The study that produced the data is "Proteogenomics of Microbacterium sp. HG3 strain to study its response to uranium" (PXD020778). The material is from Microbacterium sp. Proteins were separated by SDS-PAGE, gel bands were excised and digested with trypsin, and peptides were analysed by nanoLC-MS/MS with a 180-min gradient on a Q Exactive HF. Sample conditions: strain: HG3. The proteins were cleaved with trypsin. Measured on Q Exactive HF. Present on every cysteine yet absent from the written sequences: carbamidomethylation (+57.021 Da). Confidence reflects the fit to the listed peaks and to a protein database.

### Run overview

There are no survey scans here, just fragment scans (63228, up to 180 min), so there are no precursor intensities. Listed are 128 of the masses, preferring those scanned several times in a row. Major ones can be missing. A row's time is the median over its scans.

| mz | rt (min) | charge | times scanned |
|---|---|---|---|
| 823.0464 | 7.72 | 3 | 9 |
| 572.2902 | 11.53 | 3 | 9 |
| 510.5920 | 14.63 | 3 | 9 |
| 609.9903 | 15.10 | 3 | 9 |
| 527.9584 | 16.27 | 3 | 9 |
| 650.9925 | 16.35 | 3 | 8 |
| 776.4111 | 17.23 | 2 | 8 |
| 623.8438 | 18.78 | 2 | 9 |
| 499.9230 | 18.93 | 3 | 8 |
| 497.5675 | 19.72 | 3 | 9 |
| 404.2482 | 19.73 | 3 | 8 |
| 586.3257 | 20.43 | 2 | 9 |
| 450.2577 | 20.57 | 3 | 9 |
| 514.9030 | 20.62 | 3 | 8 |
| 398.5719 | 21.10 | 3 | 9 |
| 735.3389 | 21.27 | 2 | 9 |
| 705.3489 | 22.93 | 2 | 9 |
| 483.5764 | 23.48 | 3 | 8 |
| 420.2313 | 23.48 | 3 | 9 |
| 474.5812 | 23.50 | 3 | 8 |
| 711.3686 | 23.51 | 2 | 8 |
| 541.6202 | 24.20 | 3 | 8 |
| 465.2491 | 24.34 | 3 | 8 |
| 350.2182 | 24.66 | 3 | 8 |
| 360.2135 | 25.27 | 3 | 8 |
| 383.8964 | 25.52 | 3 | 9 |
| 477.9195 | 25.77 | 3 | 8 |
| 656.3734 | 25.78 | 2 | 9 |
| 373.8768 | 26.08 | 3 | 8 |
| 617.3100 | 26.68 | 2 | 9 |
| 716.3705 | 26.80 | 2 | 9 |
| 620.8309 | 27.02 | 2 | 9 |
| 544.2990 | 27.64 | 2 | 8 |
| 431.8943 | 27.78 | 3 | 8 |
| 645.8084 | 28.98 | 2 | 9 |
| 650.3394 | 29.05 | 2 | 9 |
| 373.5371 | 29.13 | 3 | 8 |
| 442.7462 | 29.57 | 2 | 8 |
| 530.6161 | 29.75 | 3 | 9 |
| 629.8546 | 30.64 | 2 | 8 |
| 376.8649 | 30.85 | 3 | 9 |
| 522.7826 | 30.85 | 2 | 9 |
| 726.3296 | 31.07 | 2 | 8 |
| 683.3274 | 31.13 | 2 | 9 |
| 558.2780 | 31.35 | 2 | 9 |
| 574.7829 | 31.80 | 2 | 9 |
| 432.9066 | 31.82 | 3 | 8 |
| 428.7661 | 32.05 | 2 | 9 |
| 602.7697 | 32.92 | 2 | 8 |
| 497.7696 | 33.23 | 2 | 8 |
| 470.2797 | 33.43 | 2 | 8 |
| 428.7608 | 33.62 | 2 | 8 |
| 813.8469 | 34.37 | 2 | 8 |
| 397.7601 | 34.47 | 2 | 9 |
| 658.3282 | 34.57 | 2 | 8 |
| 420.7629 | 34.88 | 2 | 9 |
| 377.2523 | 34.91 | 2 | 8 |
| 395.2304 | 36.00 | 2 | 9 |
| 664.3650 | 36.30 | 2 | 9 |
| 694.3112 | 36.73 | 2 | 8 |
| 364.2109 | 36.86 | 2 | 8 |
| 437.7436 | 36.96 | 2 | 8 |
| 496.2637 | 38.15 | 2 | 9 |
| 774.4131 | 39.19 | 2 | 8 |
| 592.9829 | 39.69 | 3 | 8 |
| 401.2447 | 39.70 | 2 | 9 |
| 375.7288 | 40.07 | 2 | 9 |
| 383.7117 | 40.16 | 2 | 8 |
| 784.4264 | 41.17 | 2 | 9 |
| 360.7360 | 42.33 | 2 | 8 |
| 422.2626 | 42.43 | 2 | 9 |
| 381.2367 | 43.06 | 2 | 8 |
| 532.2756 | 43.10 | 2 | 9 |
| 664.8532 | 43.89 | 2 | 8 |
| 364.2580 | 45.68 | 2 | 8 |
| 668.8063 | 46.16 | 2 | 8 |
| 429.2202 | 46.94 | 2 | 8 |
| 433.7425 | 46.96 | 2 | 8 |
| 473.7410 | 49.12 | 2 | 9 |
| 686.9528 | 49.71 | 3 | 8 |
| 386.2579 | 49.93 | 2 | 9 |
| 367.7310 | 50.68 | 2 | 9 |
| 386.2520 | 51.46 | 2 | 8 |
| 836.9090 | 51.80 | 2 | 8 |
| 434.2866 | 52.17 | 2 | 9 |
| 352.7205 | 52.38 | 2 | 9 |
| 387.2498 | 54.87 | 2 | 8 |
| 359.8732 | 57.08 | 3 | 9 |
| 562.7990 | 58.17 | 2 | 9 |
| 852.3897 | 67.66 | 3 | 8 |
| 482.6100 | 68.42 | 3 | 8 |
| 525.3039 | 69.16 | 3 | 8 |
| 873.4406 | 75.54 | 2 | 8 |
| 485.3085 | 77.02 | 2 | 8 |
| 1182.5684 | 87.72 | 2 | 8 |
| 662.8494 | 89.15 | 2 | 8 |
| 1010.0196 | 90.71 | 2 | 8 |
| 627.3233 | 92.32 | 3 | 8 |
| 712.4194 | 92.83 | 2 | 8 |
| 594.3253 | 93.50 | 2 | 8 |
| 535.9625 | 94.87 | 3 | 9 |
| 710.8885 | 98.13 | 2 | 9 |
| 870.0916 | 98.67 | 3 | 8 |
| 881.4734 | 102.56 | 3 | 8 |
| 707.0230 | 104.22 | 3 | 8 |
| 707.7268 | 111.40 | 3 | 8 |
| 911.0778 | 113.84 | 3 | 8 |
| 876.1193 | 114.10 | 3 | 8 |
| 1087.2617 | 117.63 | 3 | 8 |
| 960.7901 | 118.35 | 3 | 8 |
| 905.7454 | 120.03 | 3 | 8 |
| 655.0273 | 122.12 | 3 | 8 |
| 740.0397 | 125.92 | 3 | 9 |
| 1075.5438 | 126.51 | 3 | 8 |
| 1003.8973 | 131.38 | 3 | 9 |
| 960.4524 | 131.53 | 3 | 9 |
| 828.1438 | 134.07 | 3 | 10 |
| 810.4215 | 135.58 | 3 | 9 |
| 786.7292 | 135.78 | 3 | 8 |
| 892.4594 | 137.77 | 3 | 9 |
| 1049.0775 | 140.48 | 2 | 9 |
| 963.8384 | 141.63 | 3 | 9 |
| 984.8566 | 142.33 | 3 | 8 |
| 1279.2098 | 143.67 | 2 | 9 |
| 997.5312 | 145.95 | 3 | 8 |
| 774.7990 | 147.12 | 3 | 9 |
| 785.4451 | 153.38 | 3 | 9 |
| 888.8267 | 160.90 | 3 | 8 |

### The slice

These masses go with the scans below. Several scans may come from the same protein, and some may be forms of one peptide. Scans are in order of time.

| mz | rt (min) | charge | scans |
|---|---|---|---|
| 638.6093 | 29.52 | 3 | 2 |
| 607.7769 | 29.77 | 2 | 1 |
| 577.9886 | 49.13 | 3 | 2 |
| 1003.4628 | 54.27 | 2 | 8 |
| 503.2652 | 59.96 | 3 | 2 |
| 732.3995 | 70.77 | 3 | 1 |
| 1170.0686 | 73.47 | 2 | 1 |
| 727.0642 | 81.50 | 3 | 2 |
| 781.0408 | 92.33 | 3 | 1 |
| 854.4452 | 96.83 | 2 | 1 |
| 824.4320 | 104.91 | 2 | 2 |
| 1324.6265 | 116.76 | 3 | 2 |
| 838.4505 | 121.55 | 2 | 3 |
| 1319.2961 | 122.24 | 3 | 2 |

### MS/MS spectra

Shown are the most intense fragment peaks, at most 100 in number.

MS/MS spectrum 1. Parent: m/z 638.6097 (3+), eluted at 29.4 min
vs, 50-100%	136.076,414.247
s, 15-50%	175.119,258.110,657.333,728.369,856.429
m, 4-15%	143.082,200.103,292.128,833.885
Peptide matches:
1) AADAYCDGYAGAANEPAAR, 0.90
Fragment ions: 136.076: immonium Y, 143.082: b2, 175.119: y1, 200.103: internal AGA, 258.110: b3, 292.128: internal GYA, 414.247: y4, 657.333: y6, 728.369: y7, 856.429: y9

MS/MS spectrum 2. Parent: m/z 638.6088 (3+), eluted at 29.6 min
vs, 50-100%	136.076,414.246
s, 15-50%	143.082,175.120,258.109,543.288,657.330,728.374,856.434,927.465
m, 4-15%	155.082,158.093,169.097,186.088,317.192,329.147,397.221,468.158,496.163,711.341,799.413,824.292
Same precursor as scan 1 and at about the same time. Recurring here: that scan's b2, b3, y1, y4, y6, y7 and y9.
Peptide matches:
1) AADAYCDGYAGAANEPAAR, 0.99
Fragment ions: 136.076: immonium Y, 143.082: b2, 158.093: y1-NH3, 169.097: internal PA, 175.120: y1, 186.088: internal AN, 258.109: b3, 317.192: y3, 329.147: b4, 397.221: y4-NH3, 414.246: y4, 543.288: y5, 657.330: y6, 711.341: y7-NH3, 728.374: y7, 799.413: y8, 824.292: b8, 856.434: y9, 927.465: y10

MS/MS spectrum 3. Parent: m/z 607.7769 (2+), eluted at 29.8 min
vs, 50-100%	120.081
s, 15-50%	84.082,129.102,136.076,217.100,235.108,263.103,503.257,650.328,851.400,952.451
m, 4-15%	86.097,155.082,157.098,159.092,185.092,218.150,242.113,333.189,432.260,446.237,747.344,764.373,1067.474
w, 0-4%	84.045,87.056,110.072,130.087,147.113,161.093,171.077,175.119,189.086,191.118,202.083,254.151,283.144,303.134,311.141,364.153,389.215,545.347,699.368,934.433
Peptide matches:
1) FDTSNFGGGNAK, 0.99
Source protein: M20/M25/M40 family metallo-hydrolase (NMQ05_09200, A0ACD4BAY0, Microbacterium maritypicum)
Fragment ions: 84.082: immonium K-NH3, 87.056: immonium N, 120.081: immonium F, 129.102: y1-H2O, 130.087: y1-NH3, 147.113: y1, 161.093: internal TS-CO, 171.077: internal TS-H2O, 189.086: internal TS, 202.083: internal SN, 218.150: y2, 235.108: a2, 263.103: b2, 364.153: b3, 389.215: y4, 446.237: y5, 503.257: y6, 650.328: y7, 747.344: y8-NH3, 764.373: y8, 851.400: y9, 934.433: y10-H2O, 952.451: y10, 1067.474: y11

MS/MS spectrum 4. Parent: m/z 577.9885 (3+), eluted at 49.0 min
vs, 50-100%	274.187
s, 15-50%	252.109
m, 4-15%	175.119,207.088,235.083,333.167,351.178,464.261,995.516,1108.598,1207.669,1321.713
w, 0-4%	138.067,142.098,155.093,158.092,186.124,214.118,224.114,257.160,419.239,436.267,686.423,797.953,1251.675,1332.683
Peptide matches:
1) HNVIPERAEALIDVR, 0.99
Source protein: M20/M25/M40 family metallo-hydrolase (NMQ05_09200, A0ACD4BAY0, Microbacterium maritypicum)
Fragment ions: 158.092: y1-NH3, 175.119: y1, 186.124: internal NV-CO, 214.118: internal NV, 224.114: a2, 235.083: b2-NH3, 252.109: b2, 257.160: y2-NH3, 274.187: y2, 333.167: b3-H2O, 351.178: b3, 436.267: a4, 464.261: b4, 686.423: y6, 797.953: y14²⁺, 1251.675: y11-NH3

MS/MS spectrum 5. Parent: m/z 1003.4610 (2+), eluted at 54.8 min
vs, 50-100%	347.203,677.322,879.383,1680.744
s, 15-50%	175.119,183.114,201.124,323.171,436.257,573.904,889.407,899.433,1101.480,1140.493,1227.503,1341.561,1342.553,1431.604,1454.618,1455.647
Peptide matches: not identified

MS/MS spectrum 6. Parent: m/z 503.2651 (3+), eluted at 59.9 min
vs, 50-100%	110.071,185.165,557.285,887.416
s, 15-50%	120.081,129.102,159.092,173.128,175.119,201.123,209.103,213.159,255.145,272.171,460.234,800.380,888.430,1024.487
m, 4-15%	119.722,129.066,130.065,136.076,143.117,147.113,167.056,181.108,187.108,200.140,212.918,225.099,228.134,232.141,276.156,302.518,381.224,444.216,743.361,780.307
Peptide matches:
1) VLSLAHSGWPGMPR, 0.99
Fragment ions: 110.071: immonium H, 159.092: immonium W, 173.128: internal LS-CO, 175.119: y1, 181.108: internal AH-CO, 185.165: a2, 201.123: internal LS, 209.103: internal AH, 213.159: b2, 225.099: internal HS, 255.145: y2-NH3, 272.171: y2, 444.216: y8²⁺, 460.234: y4, 557.285: y5, 743.361: y6, 800.380: y7, 887.416: y8, 1024.487: y9

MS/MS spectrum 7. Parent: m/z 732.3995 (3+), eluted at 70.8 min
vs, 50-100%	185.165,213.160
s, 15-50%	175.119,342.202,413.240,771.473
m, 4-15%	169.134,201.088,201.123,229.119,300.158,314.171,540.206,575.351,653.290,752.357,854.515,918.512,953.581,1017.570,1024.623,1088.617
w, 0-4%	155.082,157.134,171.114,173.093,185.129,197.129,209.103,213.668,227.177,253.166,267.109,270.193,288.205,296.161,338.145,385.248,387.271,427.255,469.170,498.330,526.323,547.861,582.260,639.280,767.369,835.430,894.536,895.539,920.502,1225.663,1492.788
Peptide matches:
1) IVEAILSDEHAVM[Oxidation]PVSTVLR, 0.99
Source protein: L-lactate dehydrogenase (NMQ05_08265, A0ACD4BB00, Microbacterium maritypicum)
Fragment ions: 157.134: internal AI-CO, 169.134: internal PV-CO, 171.114: internal AV, 173.093: internal EA-CO, 175.119: y1, 185.129: internal AI, 185.165: a2, 197.129: internal PV, 201.088: internal EA, 201.123: internal LS, 209.103: internal HA, 213.160: b2, 227.177: internal IL, 229.119: internal VE, 267.109: internal EH, 270.193: y2-H2O, 288.205: y2, 296.161: internal EAI-H2O, 300.158: internal VEA, 314.171: internal EAI, 338.145: internal EHA, 342.202: b3, 387.271: y3, 413.240: b4, 427.255: internal EAIL, 469.170: internal SDEH, 498.330: a5, 526.323: b5, 575.351: y5, 771.473: y7, 835.430: y15²⁺, 854.515: y8-CH4SO, 918.512: y8, 953.581: y9-CH4SO, 1017.570: y9, 1088.617: y10, 1225.663: y11

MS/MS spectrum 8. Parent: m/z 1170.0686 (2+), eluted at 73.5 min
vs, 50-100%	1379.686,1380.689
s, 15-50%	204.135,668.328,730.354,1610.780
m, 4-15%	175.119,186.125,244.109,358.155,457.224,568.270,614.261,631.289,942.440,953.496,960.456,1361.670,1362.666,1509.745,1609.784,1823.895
Peptide matches:
1) TATGWNVTEPGGTNTALTFTDGK, 0.90
Fragment ions: 186.125: y2-H2O, 204.135: y2, 244.109: internal GW, 358.155: internal GWN, 457.224: internal GWNV, 614.261: b6-NH3, 631.289: b6, 668.328: y6, 730.354: b7, 942.440: b9-H2O, 953.496: y9, 960.456: b9, 1361.670: y14-H2O, 1362.666: y14-NH3, 1379.686: y14, 1380.689: y14 iso1, 1609.784: y16

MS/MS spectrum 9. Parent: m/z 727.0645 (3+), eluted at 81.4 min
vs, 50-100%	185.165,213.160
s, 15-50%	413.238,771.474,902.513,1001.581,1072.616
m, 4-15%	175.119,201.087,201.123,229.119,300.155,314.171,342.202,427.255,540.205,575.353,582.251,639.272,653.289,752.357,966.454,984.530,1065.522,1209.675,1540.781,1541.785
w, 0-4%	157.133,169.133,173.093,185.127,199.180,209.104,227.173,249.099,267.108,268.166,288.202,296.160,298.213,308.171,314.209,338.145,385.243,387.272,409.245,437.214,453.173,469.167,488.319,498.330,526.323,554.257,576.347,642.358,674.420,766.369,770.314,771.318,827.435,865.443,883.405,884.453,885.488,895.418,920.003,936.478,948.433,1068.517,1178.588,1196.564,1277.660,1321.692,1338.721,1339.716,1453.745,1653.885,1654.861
Against scan 7, the neutral mass is about 16.01 Da lighter. The peaks in common include that scan's b3, b4, b5, y1, y2, y3, y5 and y7. Shifted by that mass, divided by the ion's charge: that scan's y8 to 902.513, y9 to 1001.581, y10 to 1072.616, y11 to 1209.675, y15²⁺ to 827.435.
Peptide matches:
1) IVEAILSDEHAVMPVSTVLR, 0.99
Source protein: L-lactate dehydrogenase (NMQ05_08265, A0ACD4BB00, Microbacterium maritypicum)
Fragment ions: 157.133: internal AI-CO, 173.093: internal EA-CO, 175.119: y1, 185.127: internal AI, 185.165: a2, 199.180: internal IL-CO, 201.087: internal EA, 201.123: internal LS, 209.104: internal HA, 213.160: b2, 227.173: internal IL, 229.119: internal VE, 249.099: internal EH-H2O, 267.108: internal EH, 288.202: y2, 296.160: internal EAI-H2O, 298.213: internal AIL, 300.155: internal VEA, 308.171: internal HAV, 314.171: internal EAI, 314.209: a3, 338.145: internal EHA, 342.202: b3, 385.243: a4, 387.272: y3, 413.238: b4, 427.255: internal EAIL, 437.214: internal EHAV, 453.173: internal DEHA, 469.167: internal SDEH, 488.319: y4, 498.330: a5, 526.323: b5, 575.353: y5, 674.420: y6, 771.474: y7, 827.435: y15²⁺, 885.488: y8-NH3, 902.513: y8, 1001.581: y9, 1072.616: y10, 1209.675: y11, 1321.692: y12-NH3, 1338.721: y12, 1339.716: y12 iso1, 1453.745: y13, 1540.781: y14, 1541.785: y14 iso1

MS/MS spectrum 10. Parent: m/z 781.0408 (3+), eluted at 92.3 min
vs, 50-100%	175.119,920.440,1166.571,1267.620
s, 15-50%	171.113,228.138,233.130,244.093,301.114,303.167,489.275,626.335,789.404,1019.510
Peptide matches:
1) IGDQVDPYWTFVMYHNSLR, 0.99
Fragment ions: 171.113: b2, 175.119: y1, 244.093: internal DQ, 301.114: internal GDQ, 489.275: y4, 626.335: y5, 789.404: y6, 920.440: y7, 1019.510: y8, 1166.571: y9, 1267.620: y10

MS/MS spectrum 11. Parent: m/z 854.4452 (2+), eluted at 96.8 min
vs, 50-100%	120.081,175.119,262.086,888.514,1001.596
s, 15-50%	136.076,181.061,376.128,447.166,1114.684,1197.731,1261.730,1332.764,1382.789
Peptide matches:
1) NM[Oxidation]NAM[Oxidation]ILTSVAEILR, 0.99
Source protein: M20/M25/M40 family metallo-hydrolase (NMQ05_09200, A0ACD4BAY0, Microbacterium maritypicum)
Fragment ions: 175.119: y1, 262.086: b2, 376.128: b3, 447.166: b4, 888.514: y8, 1001.596: y9, 1114.684: y10, 1261.730: y11, 1332.764: y12

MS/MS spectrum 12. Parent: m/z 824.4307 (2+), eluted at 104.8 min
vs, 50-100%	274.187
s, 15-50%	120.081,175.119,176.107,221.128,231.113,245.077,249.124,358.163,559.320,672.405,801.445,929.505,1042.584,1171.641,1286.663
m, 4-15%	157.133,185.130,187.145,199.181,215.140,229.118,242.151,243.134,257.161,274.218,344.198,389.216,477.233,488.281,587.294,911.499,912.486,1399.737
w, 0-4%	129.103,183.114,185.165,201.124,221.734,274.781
Peptide matches:
1) FTLDELQEIAVDVR, 0.99
Source protein: L-lactate dehydrogenase (NMQ05_08265, A0ACD4BB00, Microbacterium maritypicum)
Fragment ions: 120.081: immonium F, 157.133: internal IA-CO, 175.119: y1, 185.130: internal IA, 187.145: internal TL-CO, 201.124: internal LD-CO, 215.140: internal TL, 221.128: a2, 229.118: internal LD, 231.113: b2-H2O, 242.151: internal LQ, 243.134: internal EL, 245.077: internal DE, 249.124: b2, 257.161: y2-NH3, 274.187: y2, 344.198: b3-H2O, 358.163: internal LDE, 389.216: y3, 477.233: b4, 488.281: y4, 559.320: y5, 672.405: y6, 801.445: y7, 911.499: y8-H2O, 912.486: y8-NH3, 929.505: y8, 1042.584: y9, 1171.641: y10, 1286.663: y11, 1399.737: y12

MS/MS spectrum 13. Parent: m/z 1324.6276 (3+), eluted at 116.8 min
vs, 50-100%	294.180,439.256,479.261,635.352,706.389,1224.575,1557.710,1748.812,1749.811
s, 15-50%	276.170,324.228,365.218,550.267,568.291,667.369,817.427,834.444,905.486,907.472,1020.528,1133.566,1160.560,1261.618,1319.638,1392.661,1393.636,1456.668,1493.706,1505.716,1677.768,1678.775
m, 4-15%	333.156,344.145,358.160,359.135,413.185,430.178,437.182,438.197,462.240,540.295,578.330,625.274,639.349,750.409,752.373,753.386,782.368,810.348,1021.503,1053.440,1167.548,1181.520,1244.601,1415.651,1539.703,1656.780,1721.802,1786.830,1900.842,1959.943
Peptide matches:
1) GYISFKPNPEWWGDAPLLDEVTMTGM[Oxidation]DAQAGVNAFK, 0.98
Fragment ions: 276.170: y2-H2O, 294.180: y2, 324.228: internal PLL, 333.156: internal NAF, 344.145: internal DEV, 358.160: internal LDE, 359.135: internal WGD, 365.218: y3, 413.185: internal PEW, 438.197: internal PNPE, 439.256: internal PLLD, 462.240: y4-NH3, 479.261: y4, 550.267: b5-H2O, 578.330: y5, 635.352: y6, 667.369: internal PLLDEV, 706.389: y7, 817.427: y8-NH3, 834.444: y8, 905.486: y9, 907.472: b8, 1020.528: y10, 1133.566: b10, 1167.548: y11, 1224.575: y12, 1261.618: y13-CH4SO, 1319.638: b11, 1392.661: y14-CH4SO, 1456.668: y14, 1493.706: y15-CH4SO, 1505.716: b12, 1539.703: y15-H2O, 1557.710: y15, 1656.780: y16, 1677.768: b14, 1678.775: b14 iso1, 1748.812: b15, 1749.811: b15 iso1, 1900.842: y18

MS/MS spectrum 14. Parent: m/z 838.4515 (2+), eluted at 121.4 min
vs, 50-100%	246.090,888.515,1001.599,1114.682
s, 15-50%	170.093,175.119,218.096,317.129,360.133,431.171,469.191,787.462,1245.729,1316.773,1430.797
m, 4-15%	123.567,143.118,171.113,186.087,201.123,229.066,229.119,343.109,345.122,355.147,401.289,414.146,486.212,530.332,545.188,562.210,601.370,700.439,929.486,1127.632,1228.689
Against scan 11, this peptide measures about 31.99 Da lighter. Recurring here: scan 11's y1, y8, y9 and y10.
Peptide matches:
1) NMNAMILTSVAEILR, 0.99
Source protein: M20/M25/M40 family metallo-hydrolase (NMQ05_09200, A0ACD4BAY0, Microbacterium maritypicum)
Fragment ions: 143.118: internal VA-CO, 171.113: internal VA, 175.119: y1, 186.087: internal NA, 218.096: a2, 229.066: b2-NH3, 246.090: b2, 317.129: internal MNA, 343.109: b3-NH3, 360.133: b3, 401.289: y3, 414.146: b4-NH3, 431.171: b4, 530.332: y4, 545.188: b5-NH3, 562.210: b5, 601.370: y5, 700.439: y6, 787.462: y7, 888.515: y8, 1001.599: y9, 1114.682: y10, 1228.689: y11-NH3, 1245.729: y11, 1316.773: y12, 1430.797: y13

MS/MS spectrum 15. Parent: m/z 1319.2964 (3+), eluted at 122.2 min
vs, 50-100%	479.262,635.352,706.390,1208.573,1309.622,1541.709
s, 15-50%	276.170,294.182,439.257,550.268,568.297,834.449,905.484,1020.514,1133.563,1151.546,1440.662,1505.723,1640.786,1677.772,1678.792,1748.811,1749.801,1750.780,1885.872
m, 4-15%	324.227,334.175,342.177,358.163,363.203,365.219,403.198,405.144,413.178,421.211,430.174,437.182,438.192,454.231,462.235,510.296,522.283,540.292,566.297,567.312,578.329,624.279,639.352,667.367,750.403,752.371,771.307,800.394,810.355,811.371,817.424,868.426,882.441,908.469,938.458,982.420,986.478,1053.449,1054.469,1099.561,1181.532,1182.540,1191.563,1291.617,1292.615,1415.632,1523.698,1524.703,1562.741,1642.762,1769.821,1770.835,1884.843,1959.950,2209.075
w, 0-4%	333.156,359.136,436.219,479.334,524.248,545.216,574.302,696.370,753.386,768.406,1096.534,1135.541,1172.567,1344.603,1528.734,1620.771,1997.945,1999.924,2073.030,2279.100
Against scan 13, the neutral mass is about 15.99 Da lighter. The peaks in common include scan 13's y3, y4, y5, y6, y7, y8, y9 and y10. Shifted by that mass: that scan's y11 to 1151.546, y12 to 1208.573, y14 to 1440.662, y15 to 1541.709, y16 to 1640.786.
Peptide matches:
1) GYISFKPNPEWWGDAPLLDEVTMTGMDAQAGVNAFK, 0.99
Fragment ions: 276.170: y2-H2O, 294.182: y2, 324.227: internal PLL, 333.156: internal NAF, 334.175: b3, 342.177: internal AGVN, 358.163: internal LDE, 359.136: internal WGD, 363.203: internal SFK, 365.219: y3, 403.198: b4-H2O, 405.144: internal TGMD, 421.211: b4, 430.174: internal WGDA, 439.257: internal PLLD, 462.235: y4-NH3, 479.262: y4, 545.216: internal WWGD, 550.268: b5-H2O, 568.297: internal PLLDE, 578.329: y5, 624.279: internal PNPEW, 635.352: y6, 667.367: internal PLLDEV, 696.370: b6, 706.390: y7, 771.307: internal PEWWGD, 810.355: internal PNPEWW, 817.424: y8-NH3, 834.449: y8, 905.484: y9, 1020.514: y10, 1133.563: b10, 1151.546: y11, 1208.573: y12, 1291.617: y13-H2O, 1309.622: y13, 1440.662: y14, 1505.723: b12, 1523.698: y15-H2O, 1541.709: y15, 1562.741: b13, 1640.786: y16, 1677.772: b14, 1748.811: b15, 1749.801: b15 iso1, 1769.821: y17, 1770.835: y17 iso1, 1884.843: y18, 1997.945: y19, 2279.100: y22

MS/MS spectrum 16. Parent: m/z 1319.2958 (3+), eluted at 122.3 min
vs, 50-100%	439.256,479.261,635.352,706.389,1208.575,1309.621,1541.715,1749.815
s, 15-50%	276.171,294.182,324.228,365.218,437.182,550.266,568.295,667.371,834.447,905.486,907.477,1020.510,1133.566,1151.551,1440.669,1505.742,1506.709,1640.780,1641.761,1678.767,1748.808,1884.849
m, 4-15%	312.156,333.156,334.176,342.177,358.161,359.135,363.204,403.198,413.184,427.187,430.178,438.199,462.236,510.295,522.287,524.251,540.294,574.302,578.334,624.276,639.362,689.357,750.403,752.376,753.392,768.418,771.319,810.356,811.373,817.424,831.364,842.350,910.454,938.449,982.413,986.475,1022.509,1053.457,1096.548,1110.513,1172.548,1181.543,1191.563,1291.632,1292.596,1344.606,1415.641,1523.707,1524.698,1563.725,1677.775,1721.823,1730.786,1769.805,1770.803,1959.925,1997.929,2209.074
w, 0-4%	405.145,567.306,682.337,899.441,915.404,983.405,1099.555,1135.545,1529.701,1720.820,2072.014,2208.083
The same precursor as scan 15 and at about the same time. The peaks in common include that scan's y12, y13, y14, y15, y16, y17, y18 and y19.
Peptide matches:
1) GYISFKPNPEWWGDAPLLDEVTMTGMDAQAGVNAFK, 0.99
Fragment ions: 276.171: y2-H2O, 294.182: y2, 324.228: internal PLL, 333.156: internal NAF, 334.176: b3, 342.177: internal AGVN, 358.161: internal LDE, 359.135: internal WGD, 363.204: internal SFK, 365.218: y3, 403.198: b4-H2O, 405.145: internal TGMD, 413.184: internal PEW, 438.199: internal PNPE, 439.256: internal PLLD, 462.236: y4-NH3, 479.261: y4, 550.266: b5-H2O, 568.295: internal PLLDE, 578.334: y5, 624.276: internal PNPEW, 635.352: y6, 667.371: internal PLLDEV, 689.357: y7-NH3, 706.389: y7, 810.356: internal PNPEWW, 817.424: y8-NH3, 834.447: y8, 905.486: y9, 907.477: b8, 1020.510: y10, 1133.566: b10, 1151.551: y11, 1208.575: y12, 1292.596: y13-NH3, 1309.621: y13, 1440.669: y14, 1523.707: y15-H2O, 1524.698: y15-NH3, 1541.715: y15, 1640.780: y16, 1677.775: b14, 1678.767: b14 iso1, 1720.820: a15, 1721.823: a15 iso1, 1730.786: b15-H2O, 1748.808: b15, 1749.815: b15 iso1, 1769.805: y17, 1884.849: y18, 1997.929: y19, 2072.014: b18, 2208.083: y21

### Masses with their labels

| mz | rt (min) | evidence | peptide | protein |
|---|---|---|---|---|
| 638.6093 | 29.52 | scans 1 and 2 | AADAYCDGYAGAANEPAAR | - |
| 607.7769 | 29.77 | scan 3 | FDTSNFGGGNAK | M20/M25/M40 family metallo-hydrolase (A0ACD4BAY0) |
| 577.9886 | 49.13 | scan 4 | HNVIPERAEALIDVR | M20/M25/M40 family metallo-hydrolase (A0ACD4BAY0) |
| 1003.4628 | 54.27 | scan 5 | unknown | - |
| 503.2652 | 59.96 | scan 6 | VLSLAHSGWPGMPR | - |
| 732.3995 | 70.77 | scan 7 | IVEAILSDEHAVM[Oxidation]PVSTVLR | L-lactate dehydrogenase (A0ACD4BB00) |
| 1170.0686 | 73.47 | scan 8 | TATGWNVTEPGGTNTALTFTDGK | - |
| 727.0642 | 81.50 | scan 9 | IVEAILSDEHAVMPVSTVLR | L-lactate dehydrogenase (A0ACD4BB00) |
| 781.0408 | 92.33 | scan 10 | IGDQVDPYWTFVMYHNSLR | - |
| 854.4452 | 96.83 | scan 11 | NM[Oxidation]NAM[Oxidation]ILTSVAEILR | M20/M25/M40 family metallo-hydrolase (A0ACD4BAY0) |
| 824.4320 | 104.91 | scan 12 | FTLDELQEIAVDVR | L-lactate dehydrogenase (A0ACD4BB00) |
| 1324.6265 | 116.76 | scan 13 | GYISFKPNPEWWGDAPLLDEVTMTGM[Oxidation]DAQAGVNAFK | - |
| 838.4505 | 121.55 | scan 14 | NMNAMILTSVAEILR | M20/M25/M40 family metallo-hydrolase (A0ACD4BAY0) |
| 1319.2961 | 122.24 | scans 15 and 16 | GYISFKPNPEWWGDAPLLDEVTMTGMDAQAGVNAFK | - |

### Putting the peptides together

- Scans 3, 4, 11 and 14: 3 peptides of M20/M25/M40 family metallo-hydrolase (NMQ05_09200, A0ACD4BAY0, Microbacterium maritypicum). These scans cover residues 19-30, 116-130 and 295-309 of its 431 residues.
- Scans 7, 9 and 12: 2 peptides of L-lactate dehydrogenase (NMQ05_08265, A0ACD4BB00, Microbacterium maritypicum). These scans cover residues 208-221 and 245-264 of its 317 residues.